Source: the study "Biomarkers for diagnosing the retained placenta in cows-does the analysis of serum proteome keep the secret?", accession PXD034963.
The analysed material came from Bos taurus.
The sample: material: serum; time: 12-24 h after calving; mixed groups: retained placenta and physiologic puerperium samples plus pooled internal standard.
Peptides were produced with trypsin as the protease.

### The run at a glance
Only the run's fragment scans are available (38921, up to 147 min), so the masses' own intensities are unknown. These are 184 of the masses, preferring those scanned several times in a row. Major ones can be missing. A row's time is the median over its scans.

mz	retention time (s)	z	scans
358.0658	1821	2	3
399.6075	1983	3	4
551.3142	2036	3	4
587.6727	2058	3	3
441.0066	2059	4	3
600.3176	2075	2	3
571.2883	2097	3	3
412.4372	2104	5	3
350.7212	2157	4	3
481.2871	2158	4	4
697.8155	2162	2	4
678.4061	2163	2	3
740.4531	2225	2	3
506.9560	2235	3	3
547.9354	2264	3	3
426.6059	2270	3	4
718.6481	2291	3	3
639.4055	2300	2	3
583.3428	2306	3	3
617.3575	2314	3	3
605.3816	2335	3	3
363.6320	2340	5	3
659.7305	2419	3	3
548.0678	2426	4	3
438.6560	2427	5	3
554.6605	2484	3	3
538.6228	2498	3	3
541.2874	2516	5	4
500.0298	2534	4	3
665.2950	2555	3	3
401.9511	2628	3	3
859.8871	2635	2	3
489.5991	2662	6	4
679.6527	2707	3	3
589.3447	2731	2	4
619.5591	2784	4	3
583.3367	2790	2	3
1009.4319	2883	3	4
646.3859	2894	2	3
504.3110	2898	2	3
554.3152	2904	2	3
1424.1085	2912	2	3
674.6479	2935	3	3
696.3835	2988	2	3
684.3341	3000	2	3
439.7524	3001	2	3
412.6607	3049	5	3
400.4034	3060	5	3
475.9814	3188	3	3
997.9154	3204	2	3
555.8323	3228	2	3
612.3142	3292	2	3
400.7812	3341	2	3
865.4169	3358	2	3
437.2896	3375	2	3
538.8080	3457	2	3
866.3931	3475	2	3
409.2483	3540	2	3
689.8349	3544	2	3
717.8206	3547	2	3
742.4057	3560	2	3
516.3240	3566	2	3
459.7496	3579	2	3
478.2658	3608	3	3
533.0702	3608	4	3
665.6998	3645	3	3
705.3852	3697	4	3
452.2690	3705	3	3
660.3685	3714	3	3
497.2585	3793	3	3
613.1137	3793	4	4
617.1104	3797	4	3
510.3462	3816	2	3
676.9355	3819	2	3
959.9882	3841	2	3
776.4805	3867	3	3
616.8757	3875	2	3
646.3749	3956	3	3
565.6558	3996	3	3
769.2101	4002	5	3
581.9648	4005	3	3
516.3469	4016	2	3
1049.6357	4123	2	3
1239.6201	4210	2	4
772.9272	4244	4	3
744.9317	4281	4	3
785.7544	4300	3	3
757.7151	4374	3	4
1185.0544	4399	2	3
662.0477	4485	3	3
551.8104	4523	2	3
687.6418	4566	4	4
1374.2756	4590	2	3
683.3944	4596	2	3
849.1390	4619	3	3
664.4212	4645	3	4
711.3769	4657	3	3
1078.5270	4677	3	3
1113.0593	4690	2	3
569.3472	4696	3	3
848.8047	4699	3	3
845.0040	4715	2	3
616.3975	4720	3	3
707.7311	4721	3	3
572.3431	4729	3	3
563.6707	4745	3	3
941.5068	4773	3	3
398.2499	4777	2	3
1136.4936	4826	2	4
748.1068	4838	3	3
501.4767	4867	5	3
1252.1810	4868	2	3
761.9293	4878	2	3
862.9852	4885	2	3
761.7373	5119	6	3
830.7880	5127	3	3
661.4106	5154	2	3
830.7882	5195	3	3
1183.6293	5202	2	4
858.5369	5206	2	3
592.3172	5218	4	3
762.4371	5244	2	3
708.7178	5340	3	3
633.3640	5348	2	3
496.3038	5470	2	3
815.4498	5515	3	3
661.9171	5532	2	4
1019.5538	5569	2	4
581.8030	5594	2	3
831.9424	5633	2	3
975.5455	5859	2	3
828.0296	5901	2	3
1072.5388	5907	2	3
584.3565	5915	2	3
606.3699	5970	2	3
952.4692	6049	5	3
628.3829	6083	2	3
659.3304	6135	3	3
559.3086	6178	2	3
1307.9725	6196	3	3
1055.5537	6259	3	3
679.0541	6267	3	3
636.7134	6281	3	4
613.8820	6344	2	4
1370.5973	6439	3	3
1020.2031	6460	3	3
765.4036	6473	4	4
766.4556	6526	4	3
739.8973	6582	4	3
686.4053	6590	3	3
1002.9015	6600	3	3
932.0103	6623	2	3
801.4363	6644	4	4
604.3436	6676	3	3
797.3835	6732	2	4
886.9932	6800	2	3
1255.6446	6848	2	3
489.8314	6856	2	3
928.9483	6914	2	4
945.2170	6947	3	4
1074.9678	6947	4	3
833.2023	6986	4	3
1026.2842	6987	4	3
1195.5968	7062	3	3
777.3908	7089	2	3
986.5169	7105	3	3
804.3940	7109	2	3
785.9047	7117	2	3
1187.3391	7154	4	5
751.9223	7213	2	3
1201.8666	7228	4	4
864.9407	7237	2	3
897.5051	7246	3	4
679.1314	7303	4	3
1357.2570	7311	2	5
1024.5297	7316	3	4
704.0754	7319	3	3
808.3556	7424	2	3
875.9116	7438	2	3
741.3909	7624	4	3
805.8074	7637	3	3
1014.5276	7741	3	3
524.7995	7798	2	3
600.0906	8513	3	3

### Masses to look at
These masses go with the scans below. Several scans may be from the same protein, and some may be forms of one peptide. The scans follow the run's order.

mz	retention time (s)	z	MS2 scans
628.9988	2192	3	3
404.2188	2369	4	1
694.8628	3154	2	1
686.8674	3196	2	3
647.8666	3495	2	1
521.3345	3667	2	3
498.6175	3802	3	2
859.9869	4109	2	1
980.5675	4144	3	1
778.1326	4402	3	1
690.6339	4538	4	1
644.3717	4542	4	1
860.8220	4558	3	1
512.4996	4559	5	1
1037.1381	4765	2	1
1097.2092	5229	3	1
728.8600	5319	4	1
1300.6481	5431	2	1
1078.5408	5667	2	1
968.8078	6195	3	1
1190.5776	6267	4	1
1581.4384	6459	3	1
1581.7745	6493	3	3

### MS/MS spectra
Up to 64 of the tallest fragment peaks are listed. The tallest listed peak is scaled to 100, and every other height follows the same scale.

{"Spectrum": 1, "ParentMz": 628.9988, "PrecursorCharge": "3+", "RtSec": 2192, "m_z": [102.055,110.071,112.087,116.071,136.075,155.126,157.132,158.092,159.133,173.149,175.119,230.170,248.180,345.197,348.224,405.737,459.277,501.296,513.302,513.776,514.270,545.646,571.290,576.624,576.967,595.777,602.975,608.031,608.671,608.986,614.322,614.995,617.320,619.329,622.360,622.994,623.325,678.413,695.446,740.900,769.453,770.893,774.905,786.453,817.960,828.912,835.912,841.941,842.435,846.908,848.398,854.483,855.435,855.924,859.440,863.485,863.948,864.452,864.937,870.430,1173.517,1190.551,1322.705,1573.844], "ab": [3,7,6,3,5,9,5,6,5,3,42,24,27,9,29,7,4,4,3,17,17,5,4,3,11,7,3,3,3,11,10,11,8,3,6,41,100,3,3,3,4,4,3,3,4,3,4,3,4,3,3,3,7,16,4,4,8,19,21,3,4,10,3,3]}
Proposed peptides:
1. (+229.16)-N(+0.98)RQTESEDK(+229.16)YR [98%]
Source protein: Ig-like domain-containing protein (A0AAA9T0J6)
Marked peaks: y(1) +R = 175.119, y(3) +K(+229.16)Y = 695.446, y(3)(2+) = 348.224, y(4)(2+) +D = 405.737, y(6)(2+) +SE = 513.776, y(10)(2+) = 770.893, y(10)(3+) = 514.270, b(1) +(+229.16)-N(+0.98) = 345.197, b(2) +R = 501.296, b(5) +QTE = 859.440, b(8) +SED = 1190.551, b(8)(2+) = 595.777, b(10)(2+) +K(+229.16)Y = 855.924, y(1)-NH3 = 158.092, y(3)-NH3 = 678.413, b(5)-NH3 = 842.435, b(8)-NH3 = 1173.517, precursor-H2O(3+) = 622.994, precursor-NH3(3+) = 623.325, immonium E = 102.055, immonium R-NH3 = 112.087, immonium Y = 136.075, intact tag = 230.170

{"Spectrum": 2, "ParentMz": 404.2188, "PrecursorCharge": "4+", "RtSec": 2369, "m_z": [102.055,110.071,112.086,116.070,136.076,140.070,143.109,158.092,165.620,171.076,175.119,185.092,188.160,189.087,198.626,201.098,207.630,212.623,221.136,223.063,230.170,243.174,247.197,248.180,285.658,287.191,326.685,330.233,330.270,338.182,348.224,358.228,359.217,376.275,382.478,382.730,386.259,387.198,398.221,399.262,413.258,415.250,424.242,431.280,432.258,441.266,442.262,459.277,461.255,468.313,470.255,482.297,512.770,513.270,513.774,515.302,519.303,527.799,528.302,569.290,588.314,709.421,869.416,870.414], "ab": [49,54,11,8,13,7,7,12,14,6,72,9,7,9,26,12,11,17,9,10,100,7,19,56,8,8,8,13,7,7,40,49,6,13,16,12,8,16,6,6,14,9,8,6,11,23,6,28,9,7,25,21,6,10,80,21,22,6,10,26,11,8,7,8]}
Against scan 1, the neutral mass is about 271.13 Da lighter. Recurring here: scan 1's y(1), y(3)(2+) and y(6)(2+). Moved by the same mass: scan 1's b(5) to 588.314 (b(3) here).
Proposed peptides:
1. (+229.16)-QTESEDK(+229.16)YR [99%]
Source protein: Ig-like domain-containing protein (A0AAA9T0J6)
Marked peaks: y(1) +R = 175.119, y(2) +Y = 338.182, y(3)(2+) +K(+229.16) = 348.224, y(5)(2+) +ED = 470.255, y(6)(2+) +S = 513.774, b(1) +(+229.16)-Q = 358.228, b(2) +T = 459.277, b(3) +E = 588.314, y(1)-NH3 = 158.092, y(5)-H2O(2+) = 461.255, y(7)-H2O(2+) = 569.290, b(2)-H2O = 441.266, a(1) = 330.233, a(2) = 431.280, immonium E = 102.055, immonium R-NH3 = 112.086, immonium Y = 136.076, intact tag = 230.170

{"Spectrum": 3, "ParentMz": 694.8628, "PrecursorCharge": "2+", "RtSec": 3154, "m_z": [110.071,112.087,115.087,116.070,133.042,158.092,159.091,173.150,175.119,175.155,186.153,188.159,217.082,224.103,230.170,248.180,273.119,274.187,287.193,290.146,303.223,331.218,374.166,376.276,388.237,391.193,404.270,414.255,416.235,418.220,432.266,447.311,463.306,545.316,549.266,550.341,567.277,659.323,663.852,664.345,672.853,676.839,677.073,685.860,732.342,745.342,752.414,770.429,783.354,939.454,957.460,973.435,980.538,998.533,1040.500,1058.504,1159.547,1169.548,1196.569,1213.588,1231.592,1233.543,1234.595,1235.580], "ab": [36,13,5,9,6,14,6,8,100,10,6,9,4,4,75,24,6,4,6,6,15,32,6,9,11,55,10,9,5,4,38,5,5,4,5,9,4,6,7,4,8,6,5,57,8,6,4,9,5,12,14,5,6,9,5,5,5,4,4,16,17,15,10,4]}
Proposed peptides:
1. (+229.16)-TTP(+15.99)PQLDTDR [65%]
2. (+229.16)-TTPP(+15.99)QLDTDR [10%]
Positional isomers that this scan does not fully resolve.
Source protein: Ig-like domain-containing protein (A0AAA9T0J6), if the peptide is right
Marked peaks (first sequence): y(1) +R = 175.119, y(2) +D = 290.146, y(3) +T = 391.193, y(8) = 957.460, y(9) +T = 1058.504, b(1) +(+229.16)-T = 331.218, b(2) +T = 432.266, b(3) +P(+15.99) = 545.316, b(5) +PQ = 770.429, b(7) +LD = 998.533, y(1)-NH3 = 158.092, y(2)-NH3 = 273.119, y(3)-NH3 = 374.166, y(8)-H2O = 939.454, y(9)-H2O = 1040.500, b(2)-H2O = 414.255, b(5)-H2O = 752.414, a(1) = 303.223, a(2) = 404.270, precursor-H2O(2+) = 685.860, internal DT = 217.082, internal P(+15.99)PQLD = 567.277, immonium R-NH3 = 112.087, intact tag = 230.170

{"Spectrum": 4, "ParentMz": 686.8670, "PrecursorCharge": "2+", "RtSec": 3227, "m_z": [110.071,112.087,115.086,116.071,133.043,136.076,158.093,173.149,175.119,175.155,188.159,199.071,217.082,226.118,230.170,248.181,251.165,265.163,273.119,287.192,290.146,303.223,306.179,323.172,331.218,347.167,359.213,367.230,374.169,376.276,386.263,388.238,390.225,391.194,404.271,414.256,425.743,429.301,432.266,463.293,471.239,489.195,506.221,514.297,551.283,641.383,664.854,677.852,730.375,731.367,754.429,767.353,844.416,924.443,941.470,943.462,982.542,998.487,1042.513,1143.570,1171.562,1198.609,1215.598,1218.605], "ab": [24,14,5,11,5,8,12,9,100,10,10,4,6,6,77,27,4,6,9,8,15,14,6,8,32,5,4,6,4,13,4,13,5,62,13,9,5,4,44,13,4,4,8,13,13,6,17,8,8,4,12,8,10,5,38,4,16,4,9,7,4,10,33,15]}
Proposed peptides:
1. (+229.16)-TTPPQLDTDR [99%]
Source protein: Ig-like domain-containing protein (A0AAA9T0J6)
Marked peaks: y(1) +R = 175.119, y(2) +D = 290.146, y(3) +T = 391.194, y(4) +D = 506.221, y(7) +PQL = 844.416, y(8) +P = 941.470, y(8)(2+) = 471.239, y(9) +T = 1042.513, b(1) +(+229.16)-T = 331.218, b(2) +T = 432.266, b(5) +PPQ = 754.429, b(7) +LD = 982.542, b(9) +TD = 1198.609, y(1)-NH3 = 158.093, y(2)-NH3 = 273.119, y(3)-NH3 = 374.169, y(4)-NH3 = 489.195, y(8)-NH3 = 924.443, b(2)-H2O = 414.256, a(1) = 303.223, a(2) = 404.271, internal DT-H2O = 199.071, internal DT = 217.082, internal PQ = 226.118, internal PPQ = 323.172, internal PPQLD = 551.283, immonium R-NH3 = 112.087, intact tag = 230.170

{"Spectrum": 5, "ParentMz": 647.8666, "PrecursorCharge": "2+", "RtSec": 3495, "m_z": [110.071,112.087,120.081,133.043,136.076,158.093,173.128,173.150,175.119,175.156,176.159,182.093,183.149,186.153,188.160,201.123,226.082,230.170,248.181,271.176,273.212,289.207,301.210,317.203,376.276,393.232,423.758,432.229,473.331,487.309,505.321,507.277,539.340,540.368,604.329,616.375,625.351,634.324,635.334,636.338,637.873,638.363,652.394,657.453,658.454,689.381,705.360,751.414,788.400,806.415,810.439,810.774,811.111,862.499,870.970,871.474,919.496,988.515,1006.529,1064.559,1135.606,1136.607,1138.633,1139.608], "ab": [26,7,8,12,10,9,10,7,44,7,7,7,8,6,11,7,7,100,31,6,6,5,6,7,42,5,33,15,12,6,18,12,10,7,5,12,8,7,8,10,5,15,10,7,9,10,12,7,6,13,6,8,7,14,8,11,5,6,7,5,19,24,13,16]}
Proposed peptides:
1. (+229.16)-SDMVRTSLR with an M+1 precursor [75%]
2. (+229.16)-SLQMVMSLR with an M+1 precursor [25%]
The evidence is split between these peptides.
Source protein: GIT ArfGAP 2 (GIT2, E1BI41), if the peptide is right
Marked peaks (first sequence): y(1) +R = 175.119, y(7) = 862.499, b(1) +(+229.16)-S = 317.203, b(2) +D = 432.229, b(6) = 919.496, b(7) +S = 1006.529, y(1)-NH3 = 158.093, y(2)-NH3 = 271.176, b(7)-H2O = 988.515, a(1) = 289.207, precursor-H2O(2+) = 638.363, immonium R-NH3 = 112.087, intact tag = 230.170

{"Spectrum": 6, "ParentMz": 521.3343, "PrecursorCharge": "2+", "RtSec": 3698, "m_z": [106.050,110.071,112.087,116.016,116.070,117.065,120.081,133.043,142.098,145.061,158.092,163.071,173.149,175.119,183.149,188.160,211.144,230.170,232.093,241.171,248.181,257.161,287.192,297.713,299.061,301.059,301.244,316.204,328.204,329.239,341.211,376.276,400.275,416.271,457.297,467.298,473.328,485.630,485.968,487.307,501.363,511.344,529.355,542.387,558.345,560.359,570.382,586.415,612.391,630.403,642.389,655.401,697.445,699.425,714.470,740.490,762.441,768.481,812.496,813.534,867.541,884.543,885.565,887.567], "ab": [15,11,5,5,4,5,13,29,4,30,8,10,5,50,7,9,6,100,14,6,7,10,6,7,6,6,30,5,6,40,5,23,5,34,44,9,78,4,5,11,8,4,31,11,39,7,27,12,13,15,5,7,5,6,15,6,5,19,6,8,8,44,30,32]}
Proposed peptides:
1. (+229.16)-GLSAPIVR [99%]
Source protein: Ig-like domain-containing protein (A0AAA9T0J6)
Marked peaks: y(1) +R = 175.119, y(6) = 642.389, b(1) +(+229.16)-G = 287.192, b(2) +L = 400.275, b(3) +S = 487.307, b(4) +A = 558.345, b(5) +P = 655.401, b(6) +I = 768.481, b(7) +V = 867.541, y(1)-NH3 = 158.092, y(2)-NH3 = 257.161, y(4)-NH3 = 467.298, a(6) = 740.490, immonium R-NH3 = 112.087, intact tag = 230.170

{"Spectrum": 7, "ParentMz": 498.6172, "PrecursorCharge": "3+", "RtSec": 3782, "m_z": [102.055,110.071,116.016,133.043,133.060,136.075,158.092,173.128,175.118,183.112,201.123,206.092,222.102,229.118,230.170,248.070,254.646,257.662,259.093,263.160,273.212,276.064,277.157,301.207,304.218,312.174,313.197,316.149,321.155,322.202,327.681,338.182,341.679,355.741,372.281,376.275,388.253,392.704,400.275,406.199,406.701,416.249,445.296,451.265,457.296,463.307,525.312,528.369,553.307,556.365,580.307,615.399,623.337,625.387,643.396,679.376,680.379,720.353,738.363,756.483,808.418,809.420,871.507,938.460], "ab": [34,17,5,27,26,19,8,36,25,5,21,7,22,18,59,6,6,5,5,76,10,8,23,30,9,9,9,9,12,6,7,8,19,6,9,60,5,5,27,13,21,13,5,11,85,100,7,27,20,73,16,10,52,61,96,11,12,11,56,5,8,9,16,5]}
Proposed peptides:
1. (+229.16)-AVGVSIDC(+57.02)SK(+229.16) [99%]
Source protein: Ig-like domain-containing protein (A0AAA9T0J6)
Marked peaks: y(1) +K(+229.16) = 376.275, y(2) +S = 463.307, y(3) +C(+57.02) = 623.337, y(3)(2+) = 312.174, y(4) +D = 738.363, b(1) +(+229.16)-A = 301.207, b(2) +V = 400.275, b(3) +G = 457.296, b(4) +V = 556.365, b(5) +S = 643.396, b(6) +I = 756.483, b(7) +D = 871.507, y(2)-H2O = 445.296, y(4)-H2O = 720.353, b(5)-H2O = 625.387, a(1) = 273.212, a(2) = 372.281, a(4) = 528.369, a(5) = 615.399, internal SI-CO = 173.128, internal SI-H2O = 183.112, internal SI = 201.123, internal ID = 229.118, internal C(+57.02)S = 248.070, internal DC(+57.02) = 276.064, internal SID = 316.149, immonium C(cam) = 133.043, intact tag = 230.170
Apparently also in the isolation window: (+229.16)-WHEEVEIYR (3+, m/z 497.26): y(1) = 175.118, y(2) = 338.182, y(3) = 451.265, b(2) = 553.307, y(4) = 580.307, y(5) = 679.376, y(6) = 808.418

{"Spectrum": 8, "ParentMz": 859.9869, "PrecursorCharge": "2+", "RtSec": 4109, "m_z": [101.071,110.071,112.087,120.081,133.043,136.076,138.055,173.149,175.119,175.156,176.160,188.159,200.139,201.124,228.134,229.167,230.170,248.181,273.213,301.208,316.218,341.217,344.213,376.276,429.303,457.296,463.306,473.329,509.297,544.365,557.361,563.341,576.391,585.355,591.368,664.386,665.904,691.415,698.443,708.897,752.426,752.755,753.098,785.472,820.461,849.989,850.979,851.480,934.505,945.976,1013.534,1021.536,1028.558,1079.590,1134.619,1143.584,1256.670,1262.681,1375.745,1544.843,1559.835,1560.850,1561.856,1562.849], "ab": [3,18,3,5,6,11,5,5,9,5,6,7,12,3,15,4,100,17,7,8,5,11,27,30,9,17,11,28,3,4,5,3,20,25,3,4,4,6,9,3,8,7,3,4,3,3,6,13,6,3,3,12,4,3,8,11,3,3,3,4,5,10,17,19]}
Proposed peptides:
1. (+229.16)-NLQISNEDLSK(+229.16) [99%]
Source protein: Glycosylation-dependent cell adhesion molecule 1 (GLYCAM1, P80195)
Marked peaks: y(1) +K(+229.16) = 376.276, y(2) +S = 463.306, y(3) +L = 576.391, y(4) +D = 691.415, y(5) +E = 820.461, y(6) +N = 934.505, y(7) +S = 1021.536, y(8) +I = 1134.619, y(9) +Q = 1262.681, b(1) +(+229.16)-N = 344.213, b(2) +L = 457.296, b(3) +Q = 585.355, b(4) +I = 698.443, b(5) +S = 785.472, b(7) +NE = 1028.558, b(8) +D = 1143.584, b(9) +L = 1256.670, a(1) = 316.218, a(2) = 429.303, a(3) = 557.361, precursor-H2O(2+) = 850.979, precursor-NH3(2+) = 851.480, immonium Q = 101.071, intact tag = 230.170

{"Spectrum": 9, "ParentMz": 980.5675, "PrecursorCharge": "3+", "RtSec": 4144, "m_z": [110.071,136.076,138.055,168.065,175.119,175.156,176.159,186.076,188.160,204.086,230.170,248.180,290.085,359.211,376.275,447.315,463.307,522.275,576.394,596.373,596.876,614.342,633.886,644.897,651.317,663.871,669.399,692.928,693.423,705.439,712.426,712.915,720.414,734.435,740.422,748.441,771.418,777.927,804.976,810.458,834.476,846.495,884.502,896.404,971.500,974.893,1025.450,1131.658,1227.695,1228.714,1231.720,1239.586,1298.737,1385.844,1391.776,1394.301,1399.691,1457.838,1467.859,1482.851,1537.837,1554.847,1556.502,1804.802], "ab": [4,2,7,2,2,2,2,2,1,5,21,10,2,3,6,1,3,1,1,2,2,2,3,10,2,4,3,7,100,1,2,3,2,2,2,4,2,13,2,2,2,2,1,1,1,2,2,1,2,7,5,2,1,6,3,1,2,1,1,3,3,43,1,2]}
Proposed peptides:
1. (+229.16)-GPAREPQVYVLDPPK(+229.16)EELSK(+229.16) [99%]
Source protein: Ig-like domain-containing protein (A0AAA9T0J6)
Marked peaks: y(1) +K(+229.16) = 376.275, y(2) +S = 463.307, y(3) +L = 576.394, y(4) +E = 705.439, y(5) +E = 834.476, y(6)(2+) +K(+229.16) = 596.373, y(7)(2+) +P = 644.897, y(8) +P = 1385.844, y(8)(2+) = 693.423, b(5) = 740.422, b(9)(2+) = 614.342, b(10)(2+) +V = 663.871, b(11)(2+) +L = 720.414, b(12) +D = 1554.847, b(12)(2+) = 777.927, y(9)-H2O = 1482.851, a(5) = 712.426, precursor-NH3(3+) = 974.893, internal PPK(+229.16)EE = 810.458, immonium Y = 136.076, intact tag = 230.170, y(6)(2+) 13C = 596.876

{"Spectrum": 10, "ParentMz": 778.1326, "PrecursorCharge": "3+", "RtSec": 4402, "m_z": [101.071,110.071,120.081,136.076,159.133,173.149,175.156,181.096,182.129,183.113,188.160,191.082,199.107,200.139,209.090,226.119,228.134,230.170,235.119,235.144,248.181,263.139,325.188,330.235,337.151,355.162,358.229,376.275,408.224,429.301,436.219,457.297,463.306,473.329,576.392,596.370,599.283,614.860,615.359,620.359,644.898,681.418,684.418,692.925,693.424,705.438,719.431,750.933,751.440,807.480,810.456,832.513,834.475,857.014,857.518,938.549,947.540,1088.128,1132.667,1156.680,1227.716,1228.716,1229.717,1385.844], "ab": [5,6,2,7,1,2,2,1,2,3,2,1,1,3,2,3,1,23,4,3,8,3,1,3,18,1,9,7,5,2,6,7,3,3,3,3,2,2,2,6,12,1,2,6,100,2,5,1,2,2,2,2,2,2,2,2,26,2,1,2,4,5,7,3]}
Relative to scan 9, this peptide measures about 607.30 Da lighter. Recurring here: that scan's y(2), y(3), y(4), y(5), y(6)(2+), y(7)(2+), y(8) and y(8)(2+). Moved by the same mass: that scan's b(12) to 947.540 (b(6) here).
Proposed peptides:
1. (+229.16)-QVYVLDPPK(+229.16)EELSK(+229.16) [99%]
Source protein: Ig-like domain-containing protein (A0AAA9T0J6)
Marked peaks: y(1) +K(+229.16) = 376.275, y(2) +S = 463.306, y(3) +L = 576.392, y(4) +E = 705.438, y(5) +E = 834.475, y(6)(2+) +K(+229.16) = 596.370, y(7)(2+) +P = 644.898, y(8) +P = 1385.844, y(8)(2+) = 693.424, y(9)(2+) +D = 750.933, y(10)(2+) +L = 807.480, y(11)(2+) +V = 857.014, y(12)(2+) +Y = 938.549, b(1) +(+229.16)-Q = 358.229, b(2) +V = 457.297, b(3) +Y = 620.359, b(4) +V = 719.431, b(5) +L = 832.513, b(6) +D = 947.540, y(8)-H2O(2+) = 684.418, a(1) = 330.235, a(2) = 429.301, internal VY-CO = 235.144, internal VY = 263.139, internal PPK(+229.16)E = 681.418, internal PPK(+229.16)EE = 810.456, immonium Q = 101.071, immonium Y = 136.076, intact tag = 230.170, y(9)(2+) 13C = 751.440, y(11)(2+) 13C = 857.518

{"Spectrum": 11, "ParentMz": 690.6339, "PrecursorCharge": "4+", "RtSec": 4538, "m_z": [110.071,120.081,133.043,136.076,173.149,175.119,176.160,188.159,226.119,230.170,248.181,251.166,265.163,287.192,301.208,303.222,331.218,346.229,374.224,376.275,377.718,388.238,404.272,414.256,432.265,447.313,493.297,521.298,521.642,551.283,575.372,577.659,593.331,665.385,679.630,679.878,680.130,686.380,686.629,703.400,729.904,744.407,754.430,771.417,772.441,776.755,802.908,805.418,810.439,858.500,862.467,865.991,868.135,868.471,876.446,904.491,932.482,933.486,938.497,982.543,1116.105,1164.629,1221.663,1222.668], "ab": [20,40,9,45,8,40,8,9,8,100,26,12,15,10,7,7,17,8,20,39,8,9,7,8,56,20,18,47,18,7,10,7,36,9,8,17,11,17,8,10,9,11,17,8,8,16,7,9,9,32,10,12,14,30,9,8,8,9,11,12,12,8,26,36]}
Compared with scan 4, this peptide measures about 1386.79 Da heavier. The peaks in common include scan 4's b(1), b(2), b(5), b(7) and y(1). Moved by the same mass, divided by the ion's charge: that scan's y(8)(2+) to 1164.629 (y(17)(2+) here).
Proposed peptides:
1. (+229.16)-TTPPQLDTDRSYFLYSK(+229.16)LR [99%]
Source protein: Ig-like domain-containing protein (A0AAA9T0J6)
Marked peaks: y(1) +R = 175.119, y(9)(2+) = 703.400, y(12)(3+) +TDR = 593.331, y(16)(2+) = 1116.105, y(16)(3+) = 744.407, y(17)(2+) +P = 1164.629, y(17)(3+) = 776.755, y(18)(3+) +T = 810.439, b(1) +(+229.16)-T = 331.218, b(2) +T = 432.265, b(5) +PPQ = 754.430, b(7) +LD = 982.543, b(12)(2+) = 802.908, b(13)(2+) +F = 876.446, b(18)(3+) = 862.467, y(13)-NH3(2+) = 938.497, b(2)-H2O = 414.256, a(1) = 303.222, a(2) = 404.272, precursor-NH3(4+) = 686.380, internal PQ = 226.119, internal PPQLD = 551.283, immonium F = 120.081, immonium Y = 136.076, intact tag = 230.170, precursor-NH3(4+) 13C = 686.629

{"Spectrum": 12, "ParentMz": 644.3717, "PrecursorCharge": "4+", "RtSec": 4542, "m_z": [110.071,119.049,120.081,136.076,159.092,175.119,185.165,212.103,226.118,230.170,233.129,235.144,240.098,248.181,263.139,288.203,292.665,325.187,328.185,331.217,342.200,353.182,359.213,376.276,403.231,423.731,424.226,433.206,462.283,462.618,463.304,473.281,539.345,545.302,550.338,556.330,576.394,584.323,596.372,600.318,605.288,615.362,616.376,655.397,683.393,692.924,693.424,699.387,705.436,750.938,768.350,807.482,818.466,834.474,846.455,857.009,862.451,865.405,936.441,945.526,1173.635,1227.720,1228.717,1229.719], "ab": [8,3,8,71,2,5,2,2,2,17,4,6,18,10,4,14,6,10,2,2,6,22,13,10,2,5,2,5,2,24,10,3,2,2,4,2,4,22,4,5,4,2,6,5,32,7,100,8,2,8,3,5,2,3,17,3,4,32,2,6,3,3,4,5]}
Proposed peptides: no confident match

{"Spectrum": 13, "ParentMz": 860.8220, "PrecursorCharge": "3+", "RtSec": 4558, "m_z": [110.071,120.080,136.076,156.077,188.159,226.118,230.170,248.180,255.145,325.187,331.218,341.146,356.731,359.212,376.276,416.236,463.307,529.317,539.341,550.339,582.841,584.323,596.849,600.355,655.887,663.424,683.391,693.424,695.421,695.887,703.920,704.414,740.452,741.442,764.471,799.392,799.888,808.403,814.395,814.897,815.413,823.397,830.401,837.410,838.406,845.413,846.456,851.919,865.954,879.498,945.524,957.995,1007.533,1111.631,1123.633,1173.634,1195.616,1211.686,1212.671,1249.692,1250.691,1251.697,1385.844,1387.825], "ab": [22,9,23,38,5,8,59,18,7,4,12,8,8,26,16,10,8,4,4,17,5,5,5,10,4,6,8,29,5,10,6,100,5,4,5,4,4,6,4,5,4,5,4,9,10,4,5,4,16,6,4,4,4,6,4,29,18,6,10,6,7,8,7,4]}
Against scan 10, the neutral mass is about 248.07 Da heavier. The peaks in common include scan 10's y(1), y(2), y(8) and y(8)(2+). Moved by the same mass: scan 10's b(6) to 1195.616 (b(8) here).
Proposed peptides:
1. (+229.16)-EPQVYVLDPPK(+229.16)EELSK(+229.16) with a sodium ion in place of a proton (+21.982 Da); the site is not settled [90%]
Source protein: Ig-like domain-containing protein (A0AAA9T0J6)
Marked peaks: y(1) +K(+229.16) = 376.276, y(2) +S = 463.307, y(8) = 1385.844, y(8)(2+) = 693.424, y(15)(2+) = 1111.631, b(1) +(+229.16)-E = 359.212, b(3) +PQ = 584.323, b(4) +V = 683.391, b(5) +Y = 846.456, b(6) +V = 945.524, b(8) +LD(+21.98) = 1195.616, a(1) = 331.218, internal PQV = 325.187, immonium Y = 136.076, intact tag = 230.170

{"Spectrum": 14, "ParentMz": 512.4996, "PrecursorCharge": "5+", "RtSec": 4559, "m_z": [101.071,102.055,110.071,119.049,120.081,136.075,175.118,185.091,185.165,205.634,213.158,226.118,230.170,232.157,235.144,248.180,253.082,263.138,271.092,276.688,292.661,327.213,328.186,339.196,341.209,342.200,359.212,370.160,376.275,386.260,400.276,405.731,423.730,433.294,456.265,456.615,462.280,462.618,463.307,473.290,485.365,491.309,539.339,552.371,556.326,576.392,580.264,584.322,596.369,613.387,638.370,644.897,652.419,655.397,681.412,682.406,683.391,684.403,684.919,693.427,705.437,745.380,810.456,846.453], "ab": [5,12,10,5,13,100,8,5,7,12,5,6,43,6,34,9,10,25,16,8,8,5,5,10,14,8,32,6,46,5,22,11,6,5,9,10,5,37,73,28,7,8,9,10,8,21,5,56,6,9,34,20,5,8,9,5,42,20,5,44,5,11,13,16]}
Compared with scan 13, the neutral mass is about 21.98 Da lighter. Shared peaks include scan 13's b(1), b(3), b(4), b(5), y(1), y(2) and y(8)(2+).
Proposed peptides:
1. (+229.16)-EPQVYVLDPPK(+229.16)EELSK(+229.16) [99%]
Source protein: Ig-like domain-containing protein (A0AAA9T0J6)
Marked peaks: y(1) +K(+229.16) = 376.275, y(2) +S = 463.307, y(2)(2+) = 232.157, y(3) +L = 576.392, y(4) +E = 705.437, y(6)(2+) +K(+229.16)E = 596.369, y(7)(2+) +P = 644.897, y(8)(2+) +P = 693.427, y(8)(3+) = 462.618, b(1) +(+229.16)-E = 359.212, b(2) +P = 456.265, b(3) +Q = 584.322, b(4) +V = 683.391, b(5) +Y = 846.453, a(3) = 556.326, a(4) = 655.397, internal VL-CO = 185.165, internal VL = 213.158, internal PQ = 226.118, internal VY-CO = 235.144, internal VY = 263.138, internal VLD = 328.186, internal PPK(+229.16) = 552.371, internal PPK(+229.16)E = 681.412, internal PPK(+229.16)EE = 810.456, immonium Q = 101.071, immonium E = 102.055, immonium Y = 136.075, intact tag = 230.170

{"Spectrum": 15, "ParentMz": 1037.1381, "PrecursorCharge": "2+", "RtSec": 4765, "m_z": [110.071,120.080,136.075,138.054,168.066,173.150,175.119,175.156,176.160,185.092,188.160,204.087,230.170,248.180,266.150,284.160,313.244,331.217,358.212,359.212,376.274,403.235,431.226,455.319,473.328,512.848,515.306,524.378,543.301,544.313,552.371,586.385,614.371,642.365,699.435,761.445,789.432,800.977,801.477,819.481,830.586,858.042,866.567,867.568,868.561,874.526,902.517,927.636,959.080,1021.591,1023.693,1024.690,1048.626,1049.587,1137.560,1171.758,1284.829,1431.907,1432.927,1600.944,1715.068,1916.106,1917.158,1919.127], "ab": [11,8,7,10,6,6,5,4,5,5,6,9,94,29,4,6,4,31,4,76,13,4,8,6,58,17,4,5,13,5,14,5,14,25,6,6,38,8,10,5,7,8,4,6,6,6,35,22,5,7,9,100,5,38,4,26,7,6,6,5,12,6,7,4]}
Proposed peptides:
1. (+229.16)-EPSVFIFPPK(+229.16)PK(+229.16) [99%]
Source protein: Ig-like domain-containing protein (A0AAA9T0J6)
Marked peaks: y(1) +K(+229.16) = 376.274, y(2) +P = 473.328, y(3) +K(+229.16) = 830.586, y(4) +P = 927.636, y(5) +P = 1024.690, y(6) +F = 1171.758, y(6)(2+) = 586.385, y(7) +I = 1284.829, y(8) +F = 1431.907, y(11) +PSV = 1715.068, y(11)(2+) = 858.042, b(1) +(+229.16)-E = 359.212, b(3) +PS = 543.301, b(4) +V = 642.365, b(5) +F = 789.432, b(6) +I = 902.517, b(7) +F = 1049.587, b(10) +PPK(+229.16) = 1600.944, b(10)(2+) = 800.977, y(2)-H2O = 455.319, a(1) = 331.217, a(3) = 515.306, a(4) = 614.371, a(6) = 874.526, a(7) = 1021.591, internal PS = 185.092, internal PSV-H2O = 266.150, internal PSV = 284.160, internal IFP = 358.212, internal PSVF = 431.226, internal PSVFI = 544.313, internal PPK(+229.16) = 552.371, internal FPPK(+229.16) = 699.435, immonium F = 120.080, intact tag = 230.170, b(10)(2+) 13C = 801.477

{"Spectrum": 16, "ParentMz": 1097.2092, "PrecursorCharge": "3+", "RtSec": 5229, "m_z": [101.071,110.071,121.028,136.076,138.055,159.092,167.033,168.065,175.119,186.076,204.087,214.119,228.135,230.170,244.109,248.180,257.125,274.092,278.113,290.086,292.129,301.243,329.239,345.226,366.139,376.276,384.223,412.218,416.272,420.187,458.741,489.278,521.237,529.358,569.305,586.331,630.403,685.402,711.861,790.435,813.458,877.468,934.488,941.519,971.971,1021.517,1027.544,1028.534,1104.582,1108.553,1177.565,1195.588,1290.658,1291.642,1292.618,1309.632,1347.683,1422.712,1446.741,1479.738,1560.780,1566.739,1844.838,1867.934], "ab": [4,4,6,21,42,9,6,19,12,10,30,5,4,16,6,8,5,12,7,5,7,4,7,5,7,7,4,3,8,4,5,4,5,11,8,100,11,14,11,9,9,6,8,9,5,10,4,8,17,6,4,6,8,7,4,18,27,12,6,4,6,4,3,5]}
Proposed peptides:
1. (+229.16)-VSITC(+57.02)SGSSSNIGSYNVGWYQQVPGSGLR [99%]
Source protein: Ig-like domain-containing protein (A0AAA9TUD4)
Marked peaks: y(1) +R = 175.119, y(3) +GL = 345.226, y(5) +GS = 489.278, y(6) +P = 586.331, y(7) +V = 685.402, y(8) +Q = 813.458, y(9) +Q = 941.519, y(10) +Y = 1104.582, y(11) +W = 1290.658, y(12) +G = 1347.683, y(13) +V = 1446.741, y(14) +N = 1560.780, y(17) +GSY = 1867.934, b(1) +(+229.16)-V = 329.239, b(2) +S = 416.272, b(3) +I = 529.358, b(4) +T = 630.403, b(5) +C(+57.02) = 790.435, b(6) +S = 877.468, b(7) +G = 934.488, b(8) +S = 1021.517, b(9) +S = 1108.553, b(10) +S = 1195.588, b(11) +N = 1309.632, b(12) +I = 1422.712, b(13) +G = 1479.738, y(6)-NH3 = 569.305, b(10)-H2O = 1177.565, b(11)-NH3 = 1292.618, a(1) = 301.243, internal NV = 214.119, internal NI = 228.135, internal GW = 244.109, internal QQ = 257.125, internal YN = 278.113, internal YQ = 292.129, internal PGSGL = 412.218, internal YQQ = 420.187, immonium Q = 101.071, immonium Y = 136.076, immonium W = 159.092, intact tag = 230.170

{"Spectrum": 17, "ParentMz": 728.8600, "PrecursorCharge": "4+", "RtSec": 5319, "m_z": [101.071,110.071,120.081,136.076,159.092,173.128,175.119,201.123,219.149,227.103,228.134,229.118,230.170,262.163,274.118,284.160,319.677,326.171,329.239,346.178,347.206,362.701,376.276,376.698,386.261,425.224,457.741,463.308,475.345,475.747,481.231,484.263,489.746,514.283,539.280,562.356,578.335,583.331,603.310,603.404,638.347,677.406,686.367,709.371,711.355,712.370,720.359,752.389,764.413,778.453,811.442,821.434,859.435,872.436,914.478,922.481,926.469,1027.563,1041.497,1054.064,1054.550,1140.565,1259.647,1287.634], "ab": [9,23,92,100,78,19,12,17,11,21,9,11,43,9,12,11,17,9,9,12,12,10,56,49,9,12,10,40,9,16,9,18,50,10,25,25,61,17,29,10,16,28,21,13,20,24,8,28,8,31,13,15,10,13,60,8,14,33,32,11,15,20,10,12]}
Proposed peptides:
1. (+229.16)-VGHDNPEVQFSWFVDDVEVHTAR [99%]
Source protein: Ig-like domain-containing protein (A0AAA9T0J6)
Marked peaks: y(1) +R = 175.119, y(3) +TA = 347.206, y(4) +H = 484.263, y(5) +V = 583.331, y(6) +E = 712.370, y(7) +V = 811.442, y(8) +D = 926.469, y(9) +D = 1041.497, y(10) +V = 1140.565, y(11) +F = 1287.634, b(1) +(+229.16)-V = 329.239, b(2) +G = 386.261, b(3)(2+) +H = 262.163, b(4) +D = 638.347, b(4)(2+) = 319.677, b(5) +N = 752.389, b(5)(2+) = 376.698, b(6)(2+) +P = 425.224, b(7)(2+) +E = 489.746, b(8)(2+) +V = 539.280, b(9)(2+) +Q = 603.310, b(11)(2+) +FS = 720.359, b(7)-NH3(2+) = 481.231, b(11)-H2O(2+) = 711.355, internal EV-CO = 201.123, internal PE = 227.103, internal VQ = 228.134, internal EV = 229.118, internal SW = 274.118, internal PEV = 326.171, immonium Q = 101.071, immonium H = 110.071, immonium F = 120.081, immonium W = 159.092, intact tag = 230.170

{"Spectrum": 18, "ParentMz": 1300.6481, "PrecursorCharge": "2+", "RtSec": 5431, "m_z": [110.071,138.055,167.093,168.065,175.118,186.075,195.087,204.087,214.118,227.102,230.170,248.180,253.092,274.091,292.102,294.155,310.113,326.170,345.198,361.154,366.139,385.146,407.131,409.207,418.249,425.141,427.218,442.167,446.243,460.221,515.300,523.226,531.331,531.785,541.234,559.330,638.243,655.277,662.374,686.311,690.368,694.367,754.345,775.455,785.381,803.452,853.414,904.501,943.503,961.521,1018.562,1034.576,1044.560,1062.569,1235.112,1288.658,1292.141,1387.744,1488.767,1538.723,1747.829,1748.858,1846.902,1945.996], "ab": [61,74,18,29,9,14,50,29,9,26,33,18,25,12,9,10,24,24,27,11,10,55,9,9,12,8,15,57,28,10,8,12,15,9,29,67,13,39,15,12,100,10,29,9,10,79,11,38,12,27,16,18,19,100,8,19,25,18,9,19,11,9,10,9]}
Proposed peptides:
1. (+229.16)-DTLMITGTPEVTC(+57.02)VVVNVGHDN [99%]
Source protein: Ig-like domain-containing protein (A0AAA9T0J6)
Marked peaks: y(3) +HDN = 385.146, y(4) +G = 442.167, y(5) +V = 541.234, y(6) +N = 655.277, y(7) +V = 754.345, y(8) +V = 853.414, y(14) = 1538.723, b(1) +(+229.16)-D = 345.198, b(2) +T = 446.243, b(3) +L = 559.330, b(4) +M = 690.368, b(5) +I = 803.452, b(6) +T = 904.501, b(7) +G = 961.521, b(8) +T = 1062.569, b(10) +PE = 1288.658, b(11) +V = 1387.744, b(12) +T = 1488.767, b(16) = 1945.996, y(4)-NH3 = 425.141, y(5)-H2O = 523.226, b(7)-H2O = 943.503, b(8)-H2O = 1044.560, a(2) = 418.249, a(3) = 531.331, a(4) = 662.374, a(5) = 775.455, a(8) = 1034.576, precursor-NH3(2+) = 1292.141, internal GH-CO = 167.093, internal GH = 195.087, internal VN = 214.118, internal PE = 227.102, internal HD = 253.092, internal VGH = 294.155, internal GHD = 310.113, internal PEV = 326.170, internal VTC(+57.02) = 361.154, internal TPEV = 427.218, internal VTC(+57.02)V = 460.221, internal PEVTC(+57.02)V = 686.311, immonium H = 110.071, intact tag = 230.170

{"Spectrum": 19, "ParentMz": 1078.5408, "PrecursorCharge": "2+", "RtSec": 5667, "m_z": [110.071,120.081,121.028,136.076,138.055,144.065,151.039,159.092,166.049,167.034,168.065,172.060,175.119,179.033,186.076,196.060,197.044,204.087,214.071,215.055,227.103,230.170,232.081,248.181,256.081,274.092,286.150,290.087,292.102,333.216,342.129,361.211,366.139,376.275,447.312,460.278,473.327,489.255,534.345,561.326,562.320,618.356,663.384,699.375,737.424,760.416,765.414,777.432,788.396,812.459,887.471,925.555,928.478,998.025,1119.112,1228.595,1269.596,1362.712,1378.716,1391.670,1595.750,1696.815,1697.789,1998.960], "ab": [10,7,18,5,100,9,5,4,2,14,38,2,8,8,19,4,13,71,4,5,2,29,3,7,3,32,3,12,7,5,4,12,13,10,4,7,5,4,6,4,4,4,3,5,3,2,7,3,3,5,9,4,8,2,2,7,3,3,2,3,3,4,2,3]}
Proposed peptides:
1. (+229.16)-MVTGFYPEDVAVEWQR [99%]
Source protein: Ig-like domain-containing protein (A0AAA9T0J6)
Marked peaks: y(1) +R = 175.119, y(3) +WQ = 489.255, y(6) +AVE = 788.396, y(7) +V = 887.471, y(10) +PED = 1228.595, y(13) +GFY = 1595.750, b(1) +(+229.16)-M = 361.211, b(2) +V = 460.278, b(3) +T = 561.326, b(5) +GF = 765.414, b(6) +Y = 928.478, b(9) +PED = 1269.596, y(2)-NH3 = 286.150, a(1) = 333.216, a(5) = 737.424, immonium F = 120.081, immonium Y = 136.076, immonium W = 159.092, intact tag = 230.170

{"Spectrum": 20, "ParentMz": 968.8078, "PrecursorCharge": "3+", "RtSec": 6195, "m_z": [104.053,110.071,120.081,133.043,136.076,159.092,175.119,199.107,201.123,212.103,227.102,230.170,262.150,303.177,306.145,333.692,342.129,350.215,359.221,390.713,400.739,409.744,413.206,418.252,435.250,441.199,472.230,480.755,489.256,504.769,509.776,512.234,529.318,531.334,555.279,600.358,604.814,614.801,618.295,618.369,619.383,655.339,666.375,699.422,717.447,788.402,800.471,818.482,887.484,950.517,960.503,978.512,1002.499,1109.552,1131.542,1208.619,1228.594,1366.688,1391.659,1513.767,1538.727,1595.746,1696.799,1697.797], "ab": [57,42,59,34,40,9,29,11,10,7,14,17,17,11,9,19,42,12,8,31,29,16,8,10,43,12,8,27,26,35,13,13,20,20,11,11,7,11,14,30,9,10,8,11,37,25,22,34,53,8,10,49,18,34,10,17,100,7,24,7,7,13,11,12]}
Compared with scan 19, this peptide measures about 748.33 Da heavier. Recurring here: that scan's y(1), y(3), y(6), y(10) and y(13). Moved by the same mass: scan 19's b(1) to 1109.552 (b(8) here), b(2) to 1208.619 (b(9) here), b(5) to 1513.767 (b(12) here).
Proposed peptides:
1. (+229.16)-STLSVTC(+57.02)MVTGFYPEDVAVEWQR [99%]
Source protein: Ig-like domain-containing protein (A0AAA9T0J6)
Marked peaks: y(1) +R = 175.119, y(2) +Q = 303.177, y(3) +W = 489.256, y(4) +E = 618.295, y(6) +AV = 788.402, y(8) +DV = 1002.499, y(9) +E = 1131.542, y(10) +P = 1228.594, y(10)(2+) = 614.801, y(11) +Y = 1391.659, y(12) +F = 1538.727, y(13) +G = 1595.746, y(14) +T = 1696.799, b(2) +(+229.16)-ST = 418.252, b(3) +L = 531.334, b(4) +S = 618.369, b(6) +VT = 818.482, b(7) +C(+57.02) = 978.512, b(8) +M = 1109.552, b(9) +V = 1208.619, b(11) +TG = 1366.688, b(12) +F = 1513.767, y(3)-NH3 = 472.230, b(4)-H2O = 600.358, b(5)-H2O = 699.422, b(6)-H2O = 800.471, b(7)-H2O = 960.503, a(7) = 950.517, internal PE-CO = 199.107, internal LS = 201.123, internal PE = 227.102, internal TGF = 306.145, internal PED = 342.129, internal PEDV = 441.199, internal PEDVA = 512.234, immonium M = 104.053, immonium F = 120.081, immonium C(cam) = 133.043, immonium Y = 136.076, immonium W = 159.092, intact tag = 230.170, y(14) 13C = 1697.797

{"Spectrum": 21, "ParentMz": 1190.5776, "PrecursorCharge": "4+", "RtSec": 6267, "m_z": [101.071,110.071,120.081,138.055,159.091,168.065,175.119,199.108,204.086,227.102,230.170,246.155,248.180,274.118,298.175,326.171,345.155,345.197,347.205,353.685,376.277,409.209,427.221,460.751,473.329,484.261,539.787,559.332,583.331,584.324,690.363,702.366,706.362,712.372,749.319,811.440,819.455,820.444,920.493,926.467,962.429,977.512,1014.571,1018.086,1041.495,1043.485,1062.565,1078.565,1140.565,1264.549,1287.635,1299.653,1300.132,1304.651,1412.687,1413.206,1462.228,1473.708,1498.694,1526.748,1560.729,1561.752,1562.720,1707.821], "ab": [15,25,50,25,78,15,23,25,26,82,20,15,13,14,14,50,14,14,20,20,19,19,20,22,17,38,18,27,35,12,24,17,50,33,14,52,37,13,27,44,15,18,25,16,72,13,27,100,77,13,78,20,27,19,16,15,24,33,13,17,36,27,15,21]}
Proposed peptides:
1. (+229.16)-DTLM(+15.99)ITGTPEVTC(+57.02)VVVN(+0.98)VGHDNPEVQFSWFVDDVEVHTAR [40%]
2. (+229.16)-DTLM(+15.99)ITGTPEVTC(+57.02)VVVNVGHDN(+0.98)PEVQFSWFVDDVEVHTAR [25%]
3. (+229.16)-DTLM(+15.99)ITGTPEVTC(+57.02)VVVNVGHDNPEVQ(+0.98)FSWFVDDVEVHTAR [15%]
4. (+229.16)-DTLM(+15.99)ITGTPEVTC(+57.02)VVVNVGHDNPEVQFSWFVDDVEVHTAR with an M+1 precursor [15%]
Source protein: Ig-like domain-containing protein (A0AAA9T0J6)
Marked peaks (first sequence): y(1) +R = 175.119, y(2) +A = 246.155, y(3) +T = 347.205, y(4) +H = 484.261, y(5) +V = 583.331, y(6) +E = 712.372, y(7) +V = 811.440, y(8) +D = 926.467, y(9) +D = 1041.495, y(10) +V = 1140.565, y(11) +F = 1287.635, y(12) +W = 1473.708, y(13) +S = 1560.729, y(14) +F = 1707.821, y(26)(2+) = 1498.694, b(1) +(+229.16)-D = 345.197, b(3) +TL = 559.332, b(4) +M(+15.99) = 706.362, b(5) +I = 819.455, b(6) +T = 920.493, b(7) +G = 977.512, b(8) +T = 1078.565, b(10) +PE = 1304.651, b(22)(2+) = 1300.132, b(26)(2+) = 1526.748, b(8)-CH4SO = 1014.571, internal TP = 199.108, internal PE = 227.102, internal SW = 274.118, internal PEV = 326.171, internal TPEV = 427.221, immonium Q = 101.071, immonium H = 110.071, immonium F = 120.081, immonium W = 159.091, intact tag = 230.170

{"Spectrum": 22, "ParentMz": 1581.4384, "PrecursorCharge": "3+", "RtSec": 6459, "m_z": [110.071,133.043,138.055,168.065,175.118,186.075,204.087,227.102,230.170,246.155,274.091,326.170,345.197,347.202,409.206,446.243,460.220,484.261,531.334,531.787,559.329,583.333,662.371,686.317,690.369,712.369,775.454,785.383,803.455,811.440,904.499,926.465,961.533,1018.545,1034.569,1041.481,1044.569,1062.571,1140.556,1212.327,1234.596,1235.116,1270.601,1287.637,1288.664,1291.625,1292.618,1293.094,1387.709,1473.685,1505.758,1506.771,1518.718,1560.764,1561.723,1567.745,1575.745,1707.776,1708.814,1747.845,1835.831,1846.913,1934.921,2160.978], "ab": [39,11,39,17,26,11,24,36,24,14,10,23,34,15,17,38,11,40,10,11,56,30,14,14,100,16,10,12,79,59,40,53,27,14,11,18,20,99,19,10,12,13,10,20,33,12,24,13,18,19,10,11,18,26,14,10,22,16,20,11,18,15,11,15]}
Relative to scan 17, this peptide measures about 1829.88 Da heavier. Shared peaks include scan 17's y(4), y(5), y(6), y(7), y(8), y(9), y(10) and y(11). Shifted by that mass, divided by the ion's charge: scan 17's b(5)(2+) to 1291.625 (b(22)(2+) here).
Proposed peptides:
1. (+229.16)-DTLMITGTPEVTC(+57.02)VVVNVGHDNPEVQFSWFVDDVEVHTAR [99%]
Source protein: Ig-like domain-containing protein (A0AAA9T0J6)
Marked peaks: y(1) +R = 175.118, y(2) +A = 246.155, y(3) +T = 347.202, y(4) +H = 484.261, y(5) +V = 583.333, y(6) +E = 712.369, y(7) +V = 811.440, y(8) +D = 926.465, y(9) +D = 1041.481, y(10) +V = 1140.556, y(11) +F = 1287.637, y(12) +W = 1473.685, y(13) +S = 1560.764, y(16) +VQF = 1934.921, y(22)(2+) = 1292.618, b(1) +(+229.16)-D = 345.197, b(2) +T = 446.243, b(3) +L = 559.329, b(4) +M = 690.369, b(5) +I = 803.455, b(6) +T = 904.499, b(7) +G = 961.533, b(8) +T = 1062.571, b(10) +PE = 1288.664, b(11) +V = 1387.709, b(15) = 1846.913, b(22)(2+) = 1291.625, y(11)-NH3 = 1270.601, b(8)-H2O = 1044.569, a(3) = 531.334, a(4) = 662.371, a(5) = 775.454, a(8) = 1034.569, precursor-NH3(3+) = 1575.745, internal PE = 227.102, internal PEV = 326.170, internal VTC(+57.02)V = 460.220, internal PEVTC(+57.02)V = 686.317, immonium H = 110.071, immonium C(cam) = 133.043, intact tag = 230.170

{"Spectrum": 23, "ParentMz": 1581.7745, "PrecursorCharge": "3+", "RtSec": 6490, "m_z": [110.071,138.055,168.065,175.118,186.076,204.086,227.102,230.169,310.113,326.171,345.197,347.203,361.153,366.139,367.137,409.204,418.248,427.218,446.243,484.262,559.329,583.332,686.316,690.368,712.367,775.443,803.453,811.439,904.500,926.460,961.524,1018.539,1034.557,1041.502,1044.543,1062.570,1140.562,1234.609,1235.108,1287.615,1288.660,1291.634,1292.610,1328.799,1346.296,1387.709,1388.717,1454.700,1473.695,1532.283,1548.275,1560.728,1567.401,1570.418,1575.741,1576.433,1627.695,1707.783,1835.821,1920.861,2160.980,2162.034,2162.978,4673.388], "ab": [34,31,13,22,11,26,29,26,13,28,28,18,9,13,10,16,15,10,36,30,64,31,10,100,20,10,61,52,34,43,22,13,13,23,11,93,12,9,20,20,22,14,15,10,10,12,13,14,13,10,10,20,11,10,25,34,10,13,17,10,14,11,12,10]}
Proposed peptides:
1. (+229.16)-DTLMITGTPEVTC(+57.02)VVVNVGHDNPEVQFSWFVDDVEVHTAR with an M+1 precursor [80%]
2. (+229.16)-DTLMITGTPEVTC(+57.02)VVVNVGHDNPEVQ(+0.98)FSWFVDDVEVHTAR [5%]
The extra dalton could be deamidation or an isotope peak.
Source protein: Ig-like domain-containing protein (A0AAA9T0J6)
Marked peaks (first sequence): y(1) +R = 175.118, y(3) +TA = 347.203, y(4) +H = 484.262, y(5) +V = 583.332, y(6) +E = 712.367, y(7) +V = 811.439, y(8) +D = 926.460, y(9) +D = 1041.502, y(10) +V = 1140.562, y(11) +F = 1287.615, y(12) +W = 1473.695, y(13) +S = 1560.728, y(14) +F = 1707.783, y(22)(2+) = 1292.610, b(1) +(+229.16)-D = 345.197, b(2) +T = 446.243, b(3) +L = 559.329, b(4) +M = 690.368, b(5) +I = 803.453, b(6) +T = 904.500, b(7) +G = 961.524, b(8) +T = 1062.570, b(10) +PE = 1288.660, b(11) +V = 1387.709, b(21)(2+) = 1234.609, b(22)(2+) +N = 1291.634, b(8)-H2O = 1044.543, a(2) = 418.248, precursor-NH3(3+) = 1575.741, internal PE = 227.102, internal GHD = 310.113, internal PEV = 326.171, internal VTC(+57.02) = 361.153, internal HDN = 367.137, internal TPEV = 427.218, internal PEVTC(+57.02)V = 686.316, immonium H = 110.071, intact tag = 230.169, b(21)(2+) 13C = 1235.108, b(11) 13C = 1388.717

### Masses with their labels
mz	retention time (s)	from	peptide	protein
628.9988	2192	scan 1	(+229.16)-N(+0.98)RQTESEDK(+229.16)YR	Ig-like domain-containing protein (A0AAA9T0J6)
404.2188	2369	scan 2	(+229.16)-QTESEDK(+229.16)YR	Ig-like domain-containing protein (A0AAA9T0J6)
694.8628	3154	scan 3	(+229.16)-TTP(+15.99)PQLDTDR (uncertain)	Ig-like domain-containing protein (A0AAA9T0J6), if the peptide is right
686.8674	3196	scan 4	(+229.16)-TTPPQLDTDR	Ig-like domain-containing protein (A0AAA9T0J6)
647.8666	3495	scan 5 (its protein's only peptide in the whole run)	(+229.16)-SDMVRTSLR with an M+1 precursor (uncertain)	GIT2, if the peptide is right (rests on one peptide)
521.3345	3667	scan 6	(+229.16)-GLSAPIVR	Ig-like domain-containing protein (A0AAA9T0J6)
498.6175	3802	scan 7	(+229.16)-AVGVSIDC(+57.02)SK(+229.16)	Ig-like domain-containing protein (A0AAA9T0J6)
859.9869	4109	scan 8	(+229.16)-NLQISNEDLSK(+229.16)	GLYCAM1
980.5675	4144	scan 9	(+229.16)-GPAREPQVYVLDPPK(+229.16)EELSK(+229.16)	Ig-like domain-containing protein (A0AAA9T0J6)
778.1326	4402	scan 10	(+229.16)-QVYVLDPPK(+229.16)EELSK(+229.16)	Ig-like domain-containing protein (A0AAA9T0J6)
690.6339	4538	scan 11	(+229.16)-TTPPQLDTDRSYFLYSK(+229.16)LR	Ig-like domain-containing protein (A0AAA9T0J6)
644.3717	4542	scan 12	unlabelled	-
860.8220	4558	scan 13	(+229.16)-EPQVYVLDPPK(+229.16)EELSK(+229.16) with a sodium ion in place of a proton (+21.982 Da) (unlocalised)	Ig-like domain-containing protein (A0AAA9T0J6)
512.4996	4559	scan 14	(+229.16)-EPQVYVLDPPK(+229.16)EELSK(+229.16)	Ig-like domain-containing protein (A0AAA9T0J6)
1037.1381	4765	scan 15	(+229.16)-EPSVFIFPPK(+229.16)PK(+229.16)	Ig-like domain-containing protein (A0AAA9T0J6)
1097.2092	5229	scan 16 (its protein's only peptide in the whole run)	(+229.16)-VSITC(+57.02)SGSSSNIGSYNVGWYQQVPGSGLR	Ig-like domain-containing protein (A0AAA9TUD4) (rests on one peptide)
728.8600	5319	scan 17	(+229.16)-VGHDNPEVQFSWFVDDVEVHTAR	Ig-like domain-containing protein (A0AAA9T0J6)
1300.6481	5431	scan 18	(+229.16)-DTLMITGTPEVTC(+57.02)VVVNVGHDN	Ig-like domain-containing protein (A0AAA9T0J6)
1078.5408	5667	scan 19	(+229.16)-MVTGFYPEDVAVEWQR	Ig-like domain-containing protein (A0AAA9T0J6)
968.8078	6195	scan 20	(+229.16)-STLSVTC(+57.02)MVTGFYPEDVAVEWQR	Ig-like domain-containing protein (A0AAA9T0J6)
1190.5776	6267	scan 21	(+229.16)-DTLM(+15.99)ITGTPEVTC(+57.02)VVVN(+0.98)VGHDNPEVQFSWFVDDVEVHTAR (modification uncertain)	Ig-like domain-containing protein (A0AAA9T0J6)
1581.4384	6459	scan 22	(+229.16)-DTLMITGTPEVTC(+57.02)VVVNVGHDNPEVQFSWFVDDVEVHTAR	Ig-like domain-containing protein (A0AAA9T0J6)
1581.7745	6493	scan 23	(+229.16)-DTLMITGTPEVTC(+57.02)VVVNVGHDNPEVQFSWFVDDVEVHTAR with an M+1 precursor (uncertain)	Ig-like domain-containing protein (A0AAA9T0J6)

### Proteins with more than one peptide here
- Scans 1, 2, 4, 6, 7, 9, 10, 11, 13, 14, 15, 17, 18, 19, 20, 21, 22 and 23: 15 peptides of Ig-like domain-containing protein (A0AAA9T0J6). These scans cover residues 64-73, 82-133, 172-179 and 186-258 of its 364 residues. Scan 3 may belong here too.